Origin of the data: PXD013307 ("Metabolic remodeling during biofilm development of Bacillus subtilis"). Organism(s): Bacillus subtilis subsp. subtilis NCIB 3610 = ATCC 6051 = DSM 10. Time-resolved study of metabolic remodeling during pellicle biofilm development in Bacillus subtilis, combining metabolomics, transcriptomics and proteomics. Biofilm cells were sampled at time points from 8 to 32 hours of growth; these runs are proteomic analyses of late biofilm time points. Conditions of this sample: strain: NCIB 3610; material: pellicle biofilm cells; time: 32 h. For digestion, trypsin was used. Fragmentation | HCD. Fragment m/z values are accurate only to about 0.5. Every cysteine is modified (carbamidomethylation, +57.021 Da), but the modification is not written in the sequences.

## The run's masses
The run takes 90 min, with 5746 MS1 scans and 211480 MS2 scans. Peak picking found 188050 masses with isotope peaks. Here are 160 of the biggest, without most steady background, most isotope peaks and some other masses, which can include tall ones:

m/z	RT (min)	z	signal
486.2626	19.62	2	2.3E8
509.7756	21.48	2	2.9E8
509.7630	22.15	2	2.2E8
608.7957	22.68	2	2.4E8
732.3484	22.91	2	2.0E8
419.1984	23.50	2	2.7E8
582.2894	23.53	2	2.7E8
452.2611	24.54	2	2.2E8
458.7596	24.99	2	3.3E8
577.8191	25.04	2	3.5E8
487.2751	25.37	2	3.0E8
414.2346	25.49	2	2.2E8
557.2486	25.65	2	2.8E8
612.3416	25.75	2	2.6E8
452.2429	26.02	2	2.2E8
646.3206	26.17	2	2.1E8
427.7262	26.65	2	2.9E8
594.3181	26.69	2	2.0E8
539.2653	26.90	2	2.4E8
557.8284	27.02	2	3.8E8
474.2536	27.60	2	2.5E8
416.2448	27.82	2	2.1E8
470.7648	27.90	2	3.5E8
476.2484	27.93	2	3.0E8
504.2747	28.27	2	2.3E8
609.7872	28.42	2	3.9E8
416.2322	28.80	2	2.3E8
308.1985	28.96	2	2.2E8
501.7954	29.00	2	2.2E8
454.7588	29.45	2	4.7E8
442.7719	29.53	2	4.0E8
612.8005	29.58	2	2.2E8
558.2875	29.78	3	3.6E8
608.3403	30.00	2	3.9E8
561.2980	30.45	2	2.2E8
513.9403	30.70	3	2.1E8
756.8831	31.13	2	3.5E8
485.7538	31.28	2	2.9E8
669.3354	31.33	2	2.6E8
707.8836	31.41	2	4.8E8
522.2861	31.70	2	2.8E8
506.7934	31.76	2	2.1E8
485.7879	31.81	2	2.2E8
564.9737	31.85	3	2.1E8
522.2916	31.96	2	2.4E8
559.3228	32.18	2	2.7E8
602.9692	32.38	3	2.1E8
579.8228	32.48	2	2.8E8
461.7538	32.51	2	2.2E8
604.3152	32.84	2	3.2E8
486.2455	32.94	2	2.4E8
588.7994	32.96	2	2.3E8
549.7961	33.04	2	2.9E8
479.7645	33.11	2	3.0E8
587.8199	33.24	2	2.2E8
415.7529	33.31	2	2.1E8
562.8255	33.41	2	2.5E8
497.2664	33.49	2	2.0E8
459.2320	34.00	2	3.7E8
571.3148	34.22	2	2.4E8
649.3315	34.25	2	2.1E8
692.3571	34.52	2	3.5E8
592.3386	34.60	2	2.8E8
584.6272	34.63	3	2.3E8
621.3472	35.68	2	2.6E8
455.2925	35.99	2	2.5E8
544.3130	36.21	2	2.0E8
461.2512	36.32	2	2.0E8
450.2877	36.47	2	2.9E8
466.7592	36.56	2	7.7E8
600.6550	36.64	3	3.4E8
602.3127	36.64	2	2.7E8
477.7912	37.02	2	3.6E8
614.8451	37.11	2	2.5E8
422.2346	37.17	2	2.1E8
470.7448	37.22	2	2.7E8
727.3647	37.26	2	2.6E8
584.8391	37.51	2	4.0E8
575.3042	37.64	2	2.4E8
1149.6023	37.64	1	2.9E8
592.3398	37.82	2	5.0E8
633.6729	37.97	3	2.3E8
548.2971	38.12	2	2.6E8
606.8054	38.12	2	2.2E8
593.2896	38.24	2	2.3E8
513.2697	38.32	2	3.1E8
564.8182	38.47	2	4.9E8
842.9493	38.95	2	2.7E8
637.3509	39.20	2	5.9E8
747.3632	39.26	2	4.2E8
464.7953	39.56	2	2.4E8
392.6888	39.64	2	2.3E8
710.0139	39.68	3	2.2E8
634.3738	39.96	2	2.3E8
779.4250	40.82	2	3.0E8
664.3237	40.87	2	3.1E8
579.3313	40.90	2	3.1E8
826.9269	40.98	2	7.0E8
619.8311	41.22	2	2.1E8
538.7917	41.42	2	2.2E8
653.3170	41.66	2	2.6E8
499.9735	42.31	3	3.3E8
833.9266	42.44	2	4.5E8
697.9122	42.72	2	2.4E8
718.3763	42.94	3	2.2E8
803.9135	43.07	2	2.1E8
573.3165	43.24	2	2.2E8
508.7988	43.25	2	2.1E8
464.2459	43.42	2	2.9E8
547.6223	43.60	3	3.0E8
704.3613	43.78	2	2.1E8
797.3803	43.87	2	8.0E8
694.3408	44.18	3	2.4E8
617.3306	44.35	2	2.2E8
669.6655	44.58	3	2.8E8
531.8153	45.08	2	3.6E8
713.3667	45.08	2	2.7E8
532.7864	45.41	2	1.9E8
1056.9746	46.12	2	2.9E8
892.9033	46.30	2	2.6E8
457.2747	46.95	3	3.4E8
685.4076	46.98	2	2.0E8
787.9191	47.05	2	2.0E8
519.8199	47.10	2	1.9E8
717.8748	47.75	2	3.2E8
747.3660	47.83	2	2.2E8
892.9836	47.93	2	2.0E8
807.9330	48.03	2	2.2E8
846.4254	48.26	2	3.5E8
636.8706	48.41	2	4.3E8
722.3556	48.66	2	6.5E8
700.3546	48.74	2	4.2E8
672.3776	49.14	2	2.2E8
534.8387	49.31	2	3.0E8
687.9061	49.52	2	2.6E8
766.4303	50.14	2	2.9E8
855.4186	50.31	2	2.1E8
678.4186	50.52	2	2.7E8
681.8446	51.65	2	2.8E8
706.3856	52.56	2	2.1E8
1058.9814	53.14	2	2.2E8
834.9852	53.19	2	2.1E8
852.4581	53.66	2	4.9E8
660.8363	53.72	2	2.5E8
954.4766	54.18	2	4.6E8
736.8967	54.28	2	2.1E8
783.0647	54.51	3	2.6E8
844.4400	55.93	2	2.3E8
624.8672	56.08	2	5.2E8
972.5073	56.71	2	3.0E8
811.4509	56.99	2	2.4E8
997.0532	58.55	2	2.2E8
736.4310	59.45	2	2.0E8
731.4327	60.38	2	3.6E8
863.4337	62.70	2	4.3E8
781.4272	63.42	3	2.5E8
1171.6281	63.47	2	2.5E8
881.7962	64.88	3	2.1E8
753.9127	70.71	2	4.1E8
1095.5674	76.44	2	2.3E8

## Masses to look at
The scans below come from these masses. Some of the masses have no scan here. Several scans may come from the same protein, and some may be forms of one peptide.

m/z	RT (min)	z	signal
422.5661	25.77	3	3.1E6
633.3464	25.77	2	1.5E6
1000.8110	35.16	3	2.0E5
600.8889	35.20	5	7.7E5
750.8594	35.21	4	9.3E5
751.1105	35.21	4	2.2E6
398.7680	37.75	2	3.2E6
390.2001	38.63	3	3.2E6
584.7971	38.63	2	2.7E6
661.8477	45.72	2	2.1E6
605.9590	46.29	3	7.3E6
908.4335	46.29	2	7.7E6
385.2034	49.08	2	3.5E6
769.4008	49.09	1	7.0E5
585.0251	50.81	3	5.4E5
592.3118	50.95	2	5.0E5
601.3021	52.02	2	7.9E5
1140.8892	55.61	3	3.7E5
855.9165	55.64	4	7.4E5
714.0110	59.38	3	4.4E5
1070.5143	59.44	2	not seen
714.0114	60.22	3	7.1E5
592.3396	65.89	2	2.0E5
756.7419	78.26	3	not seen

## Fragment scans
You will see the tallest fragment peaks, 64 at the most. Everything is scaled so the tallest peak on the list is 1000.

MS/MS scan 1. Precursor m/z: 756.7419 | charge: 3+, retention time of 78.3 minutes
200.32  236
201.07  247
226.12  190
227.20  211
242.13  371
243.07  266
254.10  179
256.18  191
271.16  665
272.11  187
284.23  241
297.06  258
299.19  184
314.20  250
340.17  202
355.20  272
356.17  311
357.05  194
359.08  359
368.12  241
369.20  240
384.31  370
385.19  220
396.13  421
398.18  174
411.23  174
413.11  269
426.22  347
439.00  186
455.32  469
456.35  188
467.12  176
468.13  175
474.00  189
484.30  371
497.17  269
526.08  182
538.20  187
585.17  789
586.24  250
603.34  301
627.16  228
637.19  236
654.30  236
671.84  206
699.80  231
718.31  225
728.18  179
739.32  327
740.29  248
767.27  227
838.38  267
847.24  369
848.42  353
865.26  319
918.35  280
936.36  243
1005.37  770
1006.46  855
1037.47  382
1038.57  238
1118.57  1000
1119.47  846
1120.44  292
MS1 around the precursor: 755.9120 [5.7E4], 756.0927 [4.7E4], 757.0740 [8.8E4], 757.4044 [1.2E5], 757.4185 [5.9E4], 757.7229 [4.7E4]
Candidate sequences:
  AGAVNAGLLAAQILS[Dehydrated]AFDEDLAR, probability 70%
  AGAVNAGLLAAQILSAFDED[Dehydrated]LAR, probability 10%
  AGAVNAGLLAAQILSAFD[Dehydrated]EDLAR, probability 5%
  none of these, probability 15%
The site of the modification is ambiguous.
Peak annotations (top candidate): b4 at 299.19, y3 at 359.08, b5-NH3 at 396.13, b5 at 413.11, b11^2 at 455.32, b6-NH3 at 467.12, y4 at 474.00, b6 at 484.30, y5 at 603.34, b8-NH3 at 637.19, b8 at 654.30, y6 at 718.31, b9 at 767.27, b10 at 838.38, y7 at 865.26, y8-H2O at 918.35, y8 at 936.36, y9 at 1005.37, b12 at 1037.47, b12 isotope at 1038.57, y10 at 1118.57, y10 isotope at 1119.47

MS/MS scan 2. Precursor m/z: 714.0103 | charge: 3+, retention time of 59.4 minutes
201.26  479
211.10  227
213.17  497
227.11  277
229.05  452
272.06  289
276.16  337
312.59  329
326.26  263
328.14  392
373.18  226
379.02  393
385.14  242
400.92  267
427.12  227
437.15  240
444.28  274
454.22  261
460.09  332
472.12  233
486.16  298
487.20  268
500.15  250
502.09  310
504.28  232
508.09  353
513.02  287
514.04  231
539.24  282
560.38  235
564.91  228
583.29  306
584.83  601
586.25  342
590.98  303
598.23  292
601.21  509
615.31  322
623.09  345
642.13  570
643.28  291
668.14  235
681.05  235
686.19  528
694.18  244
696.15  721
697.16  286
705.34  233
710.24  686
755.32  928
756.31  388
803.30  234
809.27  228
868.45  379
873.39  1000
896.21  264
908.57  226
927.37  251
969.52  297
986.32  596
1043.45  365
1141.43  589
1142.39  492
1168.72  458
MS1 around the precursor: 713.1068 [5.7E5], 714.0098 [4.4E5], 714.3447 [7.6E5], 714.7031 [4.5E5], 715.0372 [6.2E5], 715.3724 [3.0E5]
Candidate sequences:
  M[Oxidation]QPLVGIIMGSTSDWETMK, probability 99%
Peak annotations: b2 at 276.16, b3 at 373.18, y3 at 379.02, b4 at 486.16, b9^2 at 500.15, y4 at 508.09, b12^2 at 623.09, b6 at 642.13, b6 isotope at 643.28, y5 at 694.18, b7 at 755.32, b7 isotope at 756.31, y6 at 809.27, b8 at 868.45, y7 at 896.21, y10 at 1141.43, y10 isotope at 1142.39

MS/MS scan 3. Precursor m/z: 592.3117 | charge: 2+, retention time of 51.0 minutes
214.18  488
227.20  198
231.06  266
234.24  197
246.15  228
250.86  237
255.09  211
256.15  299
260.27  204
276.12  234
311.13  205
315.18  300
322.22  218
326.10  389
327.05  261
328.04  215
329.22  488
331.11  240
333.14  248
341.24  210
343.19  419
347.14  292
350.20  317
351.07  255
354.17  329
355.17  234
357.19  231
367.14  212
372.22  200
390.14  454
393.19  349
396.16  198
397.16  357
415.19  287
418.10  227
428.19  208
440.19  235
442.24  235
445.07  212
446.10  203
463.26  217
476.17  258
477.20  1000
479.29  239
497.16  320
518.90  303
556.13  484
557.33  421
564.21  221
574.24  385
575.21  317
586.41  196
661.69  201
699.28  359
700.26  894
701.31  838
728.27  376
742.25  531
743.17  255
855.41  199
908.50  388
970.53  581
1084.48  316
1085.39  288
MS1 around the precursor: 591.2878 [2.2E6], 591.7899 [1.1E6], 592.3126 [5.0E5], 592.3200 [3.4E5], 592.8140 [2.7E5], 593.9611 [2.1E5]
Candidate sequences:
  VNDLWYFVK, probability 99%
Peak annotations: b2 at 214.18, y2 at 246.15, b3-H2O at 311.13, b3 at 329.22, y3 at 393.19, y6^2 at 428.19, b4 at 442.24, y4 at 556.13, y5 at 742.25, y5 isotope at 743.17, y6 at 855.41, y7 at 970.53, y8 at 1084.48

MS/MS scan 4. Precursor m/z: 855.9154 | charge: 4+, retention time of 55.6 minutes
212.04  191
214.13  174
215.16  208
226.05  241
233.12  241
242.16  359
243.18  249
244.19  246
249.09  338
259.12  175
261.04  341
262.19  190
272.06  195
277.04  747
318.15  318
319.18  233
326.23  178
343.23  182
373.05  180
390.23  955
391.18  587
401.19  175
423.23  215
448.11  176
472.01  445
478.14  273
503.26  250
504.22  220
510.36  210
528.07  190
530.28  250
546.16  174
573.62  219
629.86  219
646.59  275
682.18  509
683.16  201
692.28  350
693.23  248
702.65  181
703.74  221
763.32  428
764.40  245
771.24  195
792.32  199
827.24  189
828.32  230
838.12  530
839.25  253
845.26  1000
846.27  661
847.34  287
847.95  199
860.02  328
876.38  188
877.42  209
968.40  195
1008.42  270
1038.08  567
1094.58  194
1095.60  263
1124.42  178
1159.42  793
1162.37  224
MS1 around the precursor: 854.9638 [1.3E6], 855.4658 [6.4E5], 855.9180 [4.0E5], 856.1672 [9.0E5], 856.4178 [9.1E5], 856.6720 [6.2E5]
Candidate sequences:
  HNTVDDYPYGGGAGMVLKPQPVFDAVEDLTSK, probability 90%
Peak annotations: b7^2 at 423.23, y4 at 448.11, b8^2 at 472.01, y5-NH3 at 546.16, b6 at 682.18, b6 isotope at 683.16, y6 at 692.28, b14^2 at 702.65, b7-H2O or y24^3 at 827.24, b7 at 845.26, b7 isotope at 846.27, y10 at 1124.42, b10 at 1162.37

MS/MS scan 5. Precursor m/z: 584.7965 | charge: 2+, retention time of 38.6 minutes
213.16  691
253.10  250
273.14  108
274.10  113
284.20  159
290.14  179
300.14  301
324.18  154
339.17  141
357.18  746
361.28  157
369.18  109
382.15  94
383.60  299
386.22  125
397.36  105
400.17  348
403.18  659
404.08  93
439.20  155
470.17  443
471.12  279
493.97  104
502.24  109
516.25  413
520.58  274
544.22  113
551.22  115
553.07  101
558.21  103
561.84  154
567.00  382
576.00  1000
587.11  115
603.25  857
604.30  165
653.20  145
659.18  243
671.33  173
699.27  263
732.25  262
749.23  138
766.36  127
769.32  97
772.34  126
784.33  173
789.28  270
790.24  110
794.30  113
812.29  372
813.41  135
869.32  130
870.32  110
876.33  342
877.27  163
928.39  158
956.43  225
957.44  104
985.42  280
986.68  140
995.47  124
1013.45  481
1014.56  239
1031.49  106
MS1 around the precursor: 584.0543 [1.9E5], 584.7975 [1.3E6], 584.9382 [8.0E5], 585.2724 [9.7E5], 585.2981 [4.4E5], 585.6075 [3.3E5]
Candidate sequences:
  ENRWILGSGH, probability 99%
Peak annotations: y2 at 213.16, y3 at 300.14, y4 at 357.18, b3-H2O at 382.15, b3 at 400.17, y5 at 470.17, a4 at 558.21, precursor-H2O^2 at 576.00, a5 at 671.33, b5 at 699.27, y7 at 769.32, b6-H2O at 794.30, b6 at 812.29, b6 isotope at 813.41, b7 at 869.32, b8 at 956.43, b8 isotope at 957.44, b9-H2O at 995.47, b9 at 1013.45, b9 isotope at 1014.56

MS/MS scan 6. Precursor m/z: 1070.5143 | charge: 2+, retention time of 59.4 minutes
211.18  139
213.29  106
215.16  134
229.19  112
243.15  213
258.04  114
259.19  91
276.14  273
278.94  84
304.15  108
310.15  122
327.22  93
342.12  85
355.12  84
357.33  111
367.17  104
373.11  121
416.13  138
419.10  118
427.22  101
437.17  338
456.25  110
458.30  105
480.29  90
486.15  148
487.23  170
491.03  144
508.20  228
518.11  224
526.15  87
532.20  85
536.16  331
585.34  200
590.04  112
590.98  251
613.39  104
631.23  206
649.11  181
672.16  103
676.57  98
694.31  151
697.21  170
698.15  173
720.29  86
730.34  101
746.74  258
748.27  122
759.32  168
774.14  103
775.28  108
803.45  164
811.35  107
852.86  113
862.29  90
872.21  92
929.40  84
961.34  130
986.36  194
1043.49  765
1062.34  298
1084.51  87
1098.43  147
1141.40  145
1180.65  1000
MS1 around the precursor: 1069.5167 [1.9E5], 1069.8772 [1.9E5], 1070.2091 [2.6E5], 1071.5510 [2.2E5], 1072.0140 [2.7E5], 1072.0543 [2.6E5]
The same neutral mass as scan 2, at another charge and at about the same time. Shared peaks include that scan's b2, b3, b4, y4, y5 and y10.
Candidate sequences:
  M[Oxidation]QPLVGIIMGSTSDWETMK, probability 90%
Peak annotations: b2-H2O at 258.04, b2 at 276.14, b3-H2O at 355.12, b3 at 373.11, a4 at 458.30, b4 at 486.15, y4 at 508.20, b5 at 585.34, y5 at 694.31, y9 at 1084.51, y10 at 1141.40

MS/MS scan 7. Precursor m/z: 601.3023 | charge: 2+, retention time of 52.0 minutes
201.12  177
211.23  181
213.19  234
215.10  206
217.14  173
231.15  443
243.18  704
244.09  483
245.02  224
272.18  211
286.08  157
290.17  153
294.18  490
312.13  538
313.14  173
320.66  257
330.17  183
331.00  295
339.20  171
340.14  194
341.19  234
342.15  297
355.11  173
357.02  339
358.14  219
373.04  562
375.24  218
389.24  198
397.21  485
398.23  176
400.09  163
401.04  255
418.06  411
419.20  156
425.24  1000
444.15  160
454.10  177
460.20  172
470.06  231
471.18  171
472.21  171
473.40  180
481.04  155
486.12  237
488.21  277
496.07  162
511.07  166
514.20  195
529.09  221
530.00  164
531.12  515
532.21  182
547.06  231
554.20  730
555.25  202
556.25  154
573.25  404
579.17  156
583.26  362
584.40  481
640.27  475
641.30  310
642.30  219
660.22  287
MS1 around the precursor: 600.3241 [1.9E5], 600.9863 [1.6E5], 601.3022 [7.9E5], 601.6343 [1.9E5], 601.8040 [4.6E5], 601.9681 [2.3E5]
Candidate sequences:
  [Gln->pyro-Glu]-QTVLESSDQLV, probability 99%
Peak annotations: y2-H2O or b2 at 213.19, y2 at 231.15, b3-H2O at 294.18, b3 at 312.13, y3-H2O at 341.19, y3-NH3 at 342.15, a4 at 397.21, b4 at 425.24, b5 at 554.20, b5 isotope at 555.25

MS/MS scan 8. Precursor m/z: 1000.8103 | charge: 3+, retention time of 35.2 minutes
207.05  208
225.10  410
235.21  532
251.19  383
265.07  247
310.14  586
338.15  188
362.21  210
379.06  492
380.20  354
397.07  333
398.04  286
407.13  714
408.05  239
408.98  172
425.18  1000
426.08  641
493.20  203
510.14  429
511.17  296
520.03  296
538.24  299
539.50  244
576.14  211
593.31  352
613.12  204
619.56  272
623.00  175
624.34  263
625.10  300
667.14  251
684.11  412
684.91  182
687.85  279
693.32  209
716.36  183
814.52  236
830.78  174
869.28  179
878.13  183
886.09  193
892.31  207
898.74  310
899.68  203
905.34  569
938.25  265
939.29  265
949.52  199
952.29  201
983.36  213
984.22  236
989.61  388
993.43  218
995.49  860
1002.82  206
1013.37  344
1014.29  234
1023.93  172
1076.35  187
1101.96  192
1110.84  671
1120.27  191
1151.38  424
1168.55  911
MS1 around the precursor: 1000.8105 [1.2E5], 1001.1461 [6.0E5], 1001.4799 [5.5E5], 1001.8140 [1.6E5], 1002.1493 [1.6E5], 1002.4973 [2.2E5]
Candidate sequences:
  EASHIEDSFSTGLLEHPHYTRPADYK, probability 98%
Peak annotations: y2 at 310.14, b4-H2O or y3-H2O at 407.13, y3 or b4 at 425.18, b5 at 538.24, y5 at 593.31, y10^2 at 624.34, b6 at 667.14, b13^2 at 687.85, b8 at 869.28, y15^2 at 898.74, y23^3 at 905.34, y16^2 at 949.52, y17^2 at 993.43, y8 at 1013.37, y8 isotope at 1014.29

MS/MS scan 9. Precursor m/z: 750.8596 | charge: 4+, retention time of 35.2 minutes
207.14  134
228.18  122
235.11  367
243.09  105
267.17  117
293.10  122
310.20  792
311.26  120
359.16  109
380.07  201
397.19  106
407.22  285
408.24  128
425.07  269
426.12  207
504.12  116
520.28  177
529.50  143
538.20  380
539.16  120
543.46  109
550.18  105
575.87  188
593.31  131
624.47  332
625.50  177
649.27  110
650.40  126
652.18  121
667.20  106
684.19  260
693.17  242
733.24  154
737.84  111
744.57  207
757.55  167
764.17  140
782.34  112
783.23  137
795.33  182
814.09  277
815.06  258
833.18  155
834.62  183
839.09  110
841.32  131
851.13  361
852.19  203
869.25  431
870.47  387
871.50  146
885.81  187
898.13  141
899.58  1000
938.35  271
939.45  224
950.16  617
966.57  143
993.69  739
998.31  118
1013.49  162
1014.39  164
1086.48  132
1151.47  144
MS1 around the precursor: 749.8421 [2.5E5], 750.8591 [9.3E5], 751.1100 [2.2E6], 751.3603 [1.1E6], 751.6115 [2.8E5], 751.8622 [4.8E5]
The same neutral mass as scan 8, in a different charge state and at about the same time. Shared peaks include scan 8's b5, b6, b8, y2, y5, y8 and y10^2.
Candidate sequences:
  EASHIEDSFSTGLLEHPHYTRPADYK, probability 99%
Peak annotations: y2-NH3 at 293.10, y2 at 310.20, y3 or b4 at 425.07, b5 at 538.20, b5 isotope at 539.16, y9^2 at 575.87, y5 at 593.31, y10^2 at 624.47, b6 at 667.20, b14^2 at 744.57, b7 at 782.34, y13^2 at 814.09, a8 at 841.32, b8 at 869.25, b9-H2O at 998.31, y8 at 1013.49

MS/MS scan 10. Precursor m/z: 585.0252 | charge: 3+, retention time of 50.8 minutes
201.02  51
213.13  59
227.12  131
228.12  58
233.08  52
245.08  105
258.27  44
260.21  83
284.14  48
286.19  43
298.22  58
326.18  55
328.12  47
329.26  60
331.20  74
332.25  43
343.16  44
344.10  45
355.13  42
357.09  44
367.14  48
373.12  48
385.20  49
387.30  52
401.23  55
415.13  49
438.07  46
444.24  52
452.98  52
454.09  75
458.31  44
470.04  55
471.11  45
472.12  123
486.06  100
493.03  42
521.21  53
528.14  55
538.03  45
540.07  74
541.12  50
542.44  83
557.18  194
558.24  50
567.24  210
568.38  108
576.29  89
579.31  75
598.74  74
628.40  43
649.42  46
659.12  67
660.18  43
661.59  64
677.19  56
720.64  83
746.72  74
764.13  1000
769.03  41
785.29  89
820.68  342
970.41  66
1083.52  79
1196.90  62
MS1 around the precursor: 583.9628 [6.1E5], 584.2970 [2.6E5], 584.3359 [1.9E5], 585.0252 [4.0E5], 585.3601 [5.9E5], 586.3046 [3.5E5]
Candidate sequences:
  ILSSNIRPVTDILALK, probability 99%
Peak annotations: b2 at 227.12, y2 at 260.21, a3 at 286.19, y3 at 331.20, b4 at 401.23, y4 at 444.24, y5 at 557.18, y5 isotope at 558.24, b6 at 628.40, y13^2 at 720.64, y14^2 at 764.13, y15^2 at 820.68

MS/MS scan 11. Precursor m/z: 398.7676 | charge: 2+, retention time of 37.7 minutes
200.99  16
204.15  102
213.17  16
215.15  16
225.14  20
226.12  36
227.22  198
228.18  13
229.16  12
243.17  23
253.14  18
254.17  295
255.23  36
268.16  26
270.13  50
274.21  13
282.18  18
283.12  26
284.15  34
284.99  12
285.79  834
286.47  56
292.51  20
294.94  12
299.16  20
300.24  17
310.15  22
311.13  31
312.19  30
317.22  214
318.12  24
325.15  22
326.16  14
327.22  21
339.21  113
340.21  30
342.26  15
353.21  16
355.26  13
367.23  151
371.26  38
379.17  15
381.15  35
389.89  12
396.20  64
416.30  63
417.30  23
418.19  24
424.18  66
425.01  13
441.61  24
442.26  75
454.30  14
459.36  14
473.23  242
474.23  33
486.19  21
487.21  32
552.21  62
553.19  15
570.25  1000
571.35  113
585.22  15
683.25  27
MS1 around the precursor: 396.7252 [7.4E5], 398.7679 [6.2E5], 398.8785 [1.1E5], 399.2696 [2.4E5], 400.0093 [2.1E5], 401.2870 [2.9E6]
Candidate sequences:
  LLPGVLGK, probability 99%
Peak annotations: y2 at 204.15, b2 at 227.22, y6^2 at 285.79, y3 at 317.22, b4 at 381.15, y4 at 416.30, y4 isotope at 417.30, y5 at 473.23, y5 isotope at 474.23, y6 at 570.25, y6 isotope at 571.35

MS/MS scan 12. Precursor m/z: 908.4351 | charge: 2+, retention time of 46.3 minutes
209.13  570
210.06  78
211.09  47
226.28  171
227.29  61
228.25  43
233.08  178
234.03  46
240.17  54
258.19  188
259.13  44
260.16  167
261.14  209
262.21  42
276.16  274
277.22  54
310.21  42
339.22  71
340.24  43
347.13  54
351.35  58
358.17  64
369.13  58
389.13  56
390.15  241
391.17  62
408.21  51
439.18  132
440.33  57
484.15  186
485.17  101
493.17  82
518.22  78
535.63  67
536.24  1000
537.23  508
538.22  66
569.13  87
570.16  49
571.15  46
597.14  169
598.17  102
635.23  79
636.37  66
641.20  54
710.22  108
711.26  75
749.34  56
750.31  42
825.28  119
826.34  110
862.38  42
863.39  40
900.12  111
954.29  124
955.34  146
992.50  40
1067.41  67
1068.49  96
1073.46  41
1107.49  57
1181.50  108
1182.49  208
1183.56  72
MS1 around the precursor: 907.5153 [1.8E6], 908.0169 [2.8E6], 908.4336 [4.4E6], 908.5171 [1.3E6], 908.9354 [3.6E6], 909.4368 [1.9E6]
Candidate sequences:
  HACDILDELNVPYEK, probability 99%
Peak annotations: b2 at 209.13, y2-H2O at 258.19, y2 at 276.16, b3 at 369.13, y3 at 439.18, b4 at 484.15, y4-H2O at 518.22, y4 at 536.24, a5 at 569.13, b5 at 597.14, y5 at 635.23, b6 at 710.22, y6 at 749.34, b7 at 825.28, y7 at 862.38, b8 at 954.29, b9 at 1067.41, b10 at 1181.50

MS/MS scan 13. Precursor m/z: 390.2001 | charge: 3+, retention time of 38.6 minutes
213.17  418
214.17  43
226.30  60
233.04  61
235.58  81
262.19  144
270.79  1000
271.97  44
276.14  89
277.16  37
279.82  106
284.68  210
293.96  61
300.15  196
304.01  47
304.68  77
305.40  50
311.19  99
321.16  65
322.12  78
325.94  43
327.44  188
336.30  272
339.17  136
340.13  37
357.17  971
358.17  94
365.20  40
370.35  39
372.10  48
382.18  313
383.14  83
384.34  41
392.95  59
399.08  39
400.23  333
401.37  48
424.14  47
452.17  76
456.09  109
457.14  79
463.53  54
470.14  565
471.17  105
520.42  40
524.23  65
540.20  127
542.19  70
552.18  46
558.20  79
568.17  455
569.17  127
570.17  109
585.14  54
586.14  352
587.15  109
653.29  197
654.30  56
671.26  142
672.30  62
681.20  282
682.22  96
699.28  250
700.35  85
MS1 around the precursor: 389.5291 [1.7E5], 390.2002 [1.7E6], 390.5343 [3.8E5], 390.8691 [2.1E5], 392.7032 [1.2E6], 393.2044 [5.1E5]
Same neutral mass as scan 5, at another charge and at about the same time. Recurring here: scan 5's b3, b5, y2, y3, y4 and y5.
Candidate sequences:
  ENRWILGSGH, probability 99%
Peak annotations: y2 at 213.17, y5^2 at 235.58, y3 at 300.15, y4-H2O at 339.17, y4 at 357.17, y4 isotope at 358.17, b3-H2O at 382.18, b3-H2O isotope at 383.14, b3 at 400.23, b3 isotope at 401.37, y5 at 470.14, y5 isotope at 471.17, y9^2 at 520.42, b4 at 586.14, b4 isotope at 587.15, b5 at 699.28, b5 isotope at 700.35

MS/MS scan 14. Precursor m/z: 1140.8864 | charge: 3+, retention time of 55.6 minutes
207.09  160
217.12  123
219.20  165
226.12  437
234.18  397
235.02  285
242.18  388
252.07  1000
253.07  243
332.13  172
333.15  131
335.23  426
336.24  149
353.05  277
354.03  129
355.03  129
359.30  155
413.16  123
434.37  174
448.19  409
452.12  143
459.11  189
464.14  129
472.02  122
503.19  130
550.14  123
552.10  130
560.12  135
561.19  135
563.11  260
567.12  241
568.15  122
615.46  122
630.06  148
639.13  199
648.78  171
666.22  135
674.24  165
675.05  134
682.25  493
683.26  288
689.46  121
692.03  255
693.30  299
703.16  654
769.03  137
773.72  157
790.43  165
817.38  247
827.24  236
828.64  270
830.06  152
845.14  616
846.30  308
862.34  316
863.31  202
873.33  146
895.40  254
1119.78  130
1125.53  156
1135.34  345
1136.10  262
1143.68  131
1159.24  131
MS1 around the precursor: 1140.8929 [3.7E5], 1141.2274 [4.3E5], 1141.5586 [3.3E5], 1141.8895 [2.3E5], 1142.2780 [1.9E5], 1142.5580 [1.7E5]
The same neutral mass as scan 4, at another charge and at about the same time. The peaks in common include that scan's b6, b7 and y4.
Candidate sequences:
  HNTVDDYPYGGGAGMVLKPQPVFDAVEDLTSK, probability 99%
Peak annotations: y2 at 234.18, b2 at 252.07, y3 at 335.23, b3 at 353.05, y4 at 448.19, b4 at 452.12, b5-NH3 at 550.14, y5 at 563.11, b5 at 567.12, b13^2 or y6-H2O at 674.24, b6 at 682.25, b6 isotope at 683.26, y6 or y19^3 at 692.03, b14^2 at 703.16, b7-H2O or y24^3 at 827.24, b7 at 845.14, b7 isotope at 846.30, y8 at 862.34, y8 isotope at 863.31

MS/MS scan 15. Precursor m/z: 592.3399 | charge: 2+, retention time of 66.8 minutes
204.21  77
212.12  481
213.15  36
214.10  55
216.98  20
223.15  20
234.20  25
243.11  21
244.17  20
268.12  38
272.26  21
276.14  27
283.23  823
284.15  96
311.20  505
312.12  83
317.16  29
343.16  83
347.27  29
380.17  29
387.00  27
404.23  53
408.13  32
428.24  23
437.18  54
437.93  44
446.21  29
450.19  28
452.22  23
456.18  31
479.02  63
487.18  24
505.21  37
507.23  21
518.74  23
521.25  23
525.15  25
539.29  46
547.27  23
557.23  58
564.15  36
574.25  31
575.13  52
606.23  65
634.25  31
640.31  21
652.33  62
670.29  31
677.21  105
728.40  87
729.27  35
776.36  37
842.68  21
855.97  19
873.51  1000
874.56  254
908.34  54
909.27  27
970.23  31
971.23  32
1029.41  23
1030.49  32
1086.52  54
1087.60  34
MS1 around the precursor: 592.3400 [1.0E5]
Candidate sequences:
  PGGVPVATTSIGK, probability 99%
Peak annotations: y2 at 204.21, b3 at 212.12, a4 at 283.23, b4 at 311.20, y3 at 317.16, a5 at 380.17, y4 at 404.23, b5 at 408.13, y5 at 505.21, b6 at 507.23, y6 at 606.23, y7 at 677.21, y8 at 776.36, y9 at 873.51, y9 isotope at 874.56, y12 at 1086.52, y12 isotope at 1087.60

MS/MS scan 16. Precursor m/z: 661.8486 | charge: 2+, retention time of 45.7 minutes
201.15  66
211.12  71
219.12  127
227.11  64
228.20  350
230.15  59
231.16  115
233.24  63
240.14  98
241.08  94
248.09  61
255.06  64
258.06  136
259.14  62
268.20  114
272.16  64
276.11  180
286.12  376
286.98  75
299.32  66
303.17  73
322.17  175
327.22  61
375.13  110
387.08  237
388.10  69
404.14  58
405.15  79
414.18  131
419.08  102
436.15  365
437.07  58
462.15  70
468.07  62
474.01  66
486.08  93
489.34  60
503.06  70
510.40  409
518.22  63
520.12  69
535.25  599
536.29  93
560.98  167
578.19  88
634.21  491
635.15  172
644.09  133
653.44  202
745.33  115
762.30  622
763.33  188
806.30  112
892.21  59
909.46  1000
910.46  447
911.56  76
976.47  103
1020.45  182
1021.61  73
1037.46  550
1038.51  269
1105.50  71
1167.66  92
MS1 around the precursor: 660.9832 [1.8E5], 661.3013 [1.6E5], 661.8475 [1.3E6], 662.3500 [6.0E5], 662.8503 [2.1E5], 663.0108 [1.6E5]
Candidate sequences:
  DAVQFQVVNFR, probability 99%
Peak annotations: a3 at 258.06, b3-H2O at 268.20, b3 at 286.12, y2 at 322.17, b4 at 414.18, y3-NH3 at 419.08, y3 at 436.15, y3 isotope at 437.07, y4-NH3 at 518.22, y4 at 535.25, y4 isotope at 536.29, y5 at 634.21, y5 isotope at 635.15, y6-NH3 at 745.33, y6 at 762.30, y6 isotope at 763.33, y7 at 909.46, y7 isotope at 910.46, y8-NH3 at 1020.45, y8-NH3 isotope at 1021.61, y8 at 1037.46, y8 isotope at 1038.51

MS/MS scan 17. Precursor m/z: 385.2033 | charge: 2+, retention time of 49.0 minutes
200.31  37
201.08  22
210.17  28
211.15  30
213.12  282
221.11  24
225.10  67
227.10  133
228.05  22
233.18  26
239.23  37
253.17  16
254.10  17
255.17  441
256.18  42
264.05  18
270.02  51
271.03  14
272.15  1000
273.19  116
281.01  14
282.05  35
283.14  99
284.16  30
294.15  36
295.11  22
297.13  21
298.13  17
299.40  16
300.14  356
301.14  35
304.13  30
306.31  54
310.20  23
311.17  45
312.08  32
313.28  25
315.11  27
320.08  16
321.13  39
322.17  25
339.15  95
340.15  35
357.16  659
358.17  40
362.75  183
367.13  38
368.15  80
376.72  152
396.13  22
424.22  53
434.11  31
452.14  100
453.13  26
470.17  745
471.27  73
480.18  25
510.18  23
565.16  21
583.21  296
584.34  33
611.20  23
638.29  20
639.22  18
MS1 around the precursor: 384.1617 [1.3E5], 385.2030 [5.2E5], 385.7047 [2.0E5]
Compared with scan 5, this peptide measures about 399.19 Da lighter. Recurring here: scan 5's y2, y4 and y5.
Candidate sequences:
  WILGSGH, probability 99%
Peak annotations: y2 at 213.12, a2 at 272.15, y3 or b2 at 300.14, y4-H2O at 339.15, y4 at 357.16, y4 isotope at 358.17, y5-H2O or b4-H2O at 452.14, y5 at 470.17, y5 isotope at 471.27, y6 at 583.21, y6 isotope at 584.34

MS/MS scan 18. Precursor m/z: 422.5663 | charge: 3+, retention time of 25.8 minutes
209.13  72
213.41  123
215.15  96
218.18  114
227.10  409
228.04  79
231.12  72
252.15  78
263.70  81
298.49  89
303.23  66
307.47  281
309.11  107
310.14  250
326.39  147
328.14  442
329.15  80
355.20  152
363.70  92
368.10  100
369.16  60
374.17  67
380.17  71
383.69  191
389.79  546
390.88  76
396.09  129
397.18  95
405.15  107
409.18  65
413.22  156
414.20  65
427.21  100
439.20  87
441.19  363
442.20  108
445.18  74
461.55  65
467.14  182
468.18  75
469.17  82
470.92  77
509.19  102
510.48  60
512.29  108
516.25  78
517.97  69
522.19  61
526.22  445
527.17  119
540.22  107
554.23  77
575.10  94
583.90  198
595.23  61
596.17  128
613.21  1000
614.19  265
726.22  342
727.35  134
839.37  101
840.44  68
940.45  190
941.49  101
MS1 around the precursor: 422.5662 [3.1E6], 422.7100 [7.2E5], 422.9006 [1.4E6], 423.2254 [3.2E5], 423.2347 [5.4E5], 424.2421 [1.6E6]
Candidate sequences:
  VPETLLSGNHAK, probability 99%
Peak annotations: y2 at 218.18, y5^2 at 263.70, y3 at 355.20, y7^2 at 363.70, y11^3 at 389.79, b4-H2O at 409.18, b4 at 427.21, y4 at 469.17, y9^2 at 470.92, y5-NH3 at 509.19, a5 at 512.29, b5-H2O at 522.19, y5 at 526.22, y5 isotope at 527.17, b5 at 540.22, y11^2 at 583.90, y6-H2O at 595.23, y6 at 613.21, y6 isotope at 614.19, y7 at 726.22, y7 isotope at 727.35, y8 at 839.37, y8 isotope at 840.44, y9 at 940.45, y9 isotope at 941.49

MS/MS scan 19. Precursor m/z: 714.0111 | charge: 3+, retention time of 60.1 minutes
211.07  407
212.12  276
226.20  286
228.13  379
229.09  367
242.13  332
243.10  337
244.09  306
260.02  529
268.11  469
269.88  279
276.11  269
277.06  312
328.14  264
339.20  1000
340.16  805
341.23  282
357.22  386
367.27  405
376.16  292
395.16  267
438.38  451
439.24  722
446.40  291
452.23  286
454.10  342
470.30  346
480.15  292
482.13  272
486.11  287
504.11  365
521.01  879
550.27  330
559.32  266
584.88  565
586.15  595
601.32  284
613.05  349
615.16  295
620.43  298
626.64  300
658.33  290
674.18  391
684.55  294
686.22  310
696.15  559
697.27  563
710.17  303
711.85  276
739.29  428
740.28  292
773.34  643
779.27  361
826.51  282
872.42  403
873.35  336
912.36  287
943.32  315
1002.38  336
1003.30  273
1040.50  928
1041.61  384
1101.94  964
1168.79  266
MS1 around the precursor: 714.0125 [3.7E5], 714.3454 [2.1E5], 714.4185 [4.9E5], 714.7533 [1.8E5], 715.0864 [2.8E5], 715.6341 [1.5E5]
Candidate sequences:
  MQPLVGIIMGSTSDWETM[Oxidation]K, probability 99%
Peak annotations: b2 at 260.02, y2-H2O at 276.11, b3 at 357.22, y3 at 395.16, b4-H2O at 452.23, b4 at 470.30, b10^2 at 521.01, b12^2 at 615.16, b13^2 at 658.33, y5 at 710.17, b7 at 739.29, y7 at 912.36, b10 at 1040.50, b10 isotope at 1041.61

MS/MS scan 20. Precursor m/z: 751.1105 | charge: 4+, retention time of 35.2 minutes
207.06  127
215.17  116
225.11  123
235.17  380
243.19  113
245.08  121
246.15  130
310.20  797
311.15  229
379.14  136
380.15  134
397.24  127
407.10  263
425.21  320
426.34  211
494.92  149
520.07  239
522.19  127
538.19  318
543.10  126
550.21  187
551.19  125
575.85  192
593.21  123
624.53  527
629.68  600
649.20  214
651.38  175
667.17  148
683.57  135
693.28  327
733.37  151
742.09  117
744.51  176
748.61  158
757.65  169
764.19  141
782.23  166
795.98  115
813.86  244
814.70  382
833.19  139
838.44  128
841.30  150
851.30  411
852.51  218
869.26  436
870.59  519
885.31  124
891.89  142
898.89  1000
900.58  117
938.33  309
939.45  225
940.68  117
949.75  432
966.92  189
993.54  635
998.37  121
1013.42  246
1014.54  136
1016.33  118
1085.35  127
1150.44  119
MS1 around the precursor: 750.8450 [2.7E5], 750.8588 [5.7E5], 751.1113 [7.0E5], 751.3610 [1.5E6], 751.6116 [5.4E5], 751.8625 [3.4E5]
Candidate sequences:
  EASHIEDSFSTGLLEHPHYTRPADYK with an M+1 precursor, probability 90%
Peak annotations: y2 at 310.20, b4-H2O or y3-H2O at 407.10, y3 at 425.21, b5 at 538.19, y9^2 at 575.85, y5 at 593.21, y10^2 at 624.53, b6-H2O at 649.20, b6 at 667.17, b14^2 at 744.51, b7 at 782.23, y13^2 at 813.86, b8-H2O at 851.30, b8 at 869.26, y14^2 at 870.59, y15^2 at 898.89, y16^2 at 949.75, b9-H2O at 998.37, y8 at 1013.42, y8 isotope at 1014.54, b9 at 1016.33, b10-H2O at 1085.35, y9 at 1150.44

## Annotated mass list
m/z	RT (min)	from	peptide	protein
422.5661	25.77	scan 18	VPETLLSGNHAK	trmD
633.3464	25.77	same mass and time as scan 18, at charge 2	VPETLLSGNHAK	trmD
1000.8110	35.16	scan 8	EASHIEDSFSTGLLEHPHYTRPADYK	trmD
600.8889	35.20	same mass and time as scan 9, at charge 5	EASHIEDSFSTGLLEHPHYTRPADYK	trmD
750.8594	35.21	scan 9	EASHIEDSFSTGLLEHPHYTRPADYK	trmD
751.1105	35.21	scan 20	EASHIEDSFSTGLLEHPHYTRPADYK with an M+1 precursor	trmD
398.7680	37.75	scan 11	LLPGVLGK	trmD
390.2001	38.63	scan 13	ENRWILGSGH	yydF
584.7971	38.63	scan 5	ENRWILGSGH	yydF
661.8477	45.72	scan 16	DAVQFQVVNFR	trmD
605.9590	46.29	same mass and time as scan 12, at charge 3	HACDILDELNVPYEK	purE
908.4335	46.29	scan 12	HACDILDELNVPYEK	purE
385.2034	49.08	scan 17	WILGSGH	yydF
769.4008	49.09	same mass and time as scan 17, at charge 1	WILGSGH	yydF
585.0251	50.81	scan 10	ILSSNIRPVTDILALK	ydeB
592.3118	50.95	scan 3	VNDLWYFVK	yydF
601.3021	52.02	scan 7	[Gln->pyro-Glu]-QTVLESSDQLV	purE
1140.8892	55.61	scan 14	HNTVDDYPYGGGAGMVLKPQPVFDAVEDLTSK	trmD
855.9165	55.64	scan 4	HNTVDDYPYGGGAGMVLKPQPVFDAVEDLTSK	trmD
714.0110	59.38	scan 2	M[Oxidation]QPLVGIIMGSTSDWETMK	purE
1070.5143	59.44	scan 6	M[Oxidation]QPLVGIIMGSTSDWETMK	purE
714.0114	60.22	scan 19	MQPLVGIIMGSTSDWETM[Oxidation]K	purE
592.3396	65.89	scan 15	PGGVPVATTSIGK	purE
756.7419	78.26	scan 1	AGAVNAGLLAAQILS[Dehydrated]AFDEDLAR (site uncertain)	purE

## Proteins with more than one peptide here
- Scans 1, 2, 6, 7, 12, 15 and 19: 5 peptides of N5-carboxyaminoimidazole ribonucleotide mutase (purE, P12044). These scans cover residues 1-34, 106-141 and 152-162 of its 162 residues.
- Scans 3, 5, 13 and 17: 3 peptides of Putative exported peptide YydF (yydF, Q45596). These scans cover residues 29-37 and 40-49 of its 49 residues.
- Scans 4, 8, 9, 11, 14, 16, 18 and 20: 5 peptides of tRNA (guanine-N(1)-)-methyltransferase (trmD, O31741). These scans cover residues 29-39, 46-77, 155-188 and 192-203 of its 243 residues.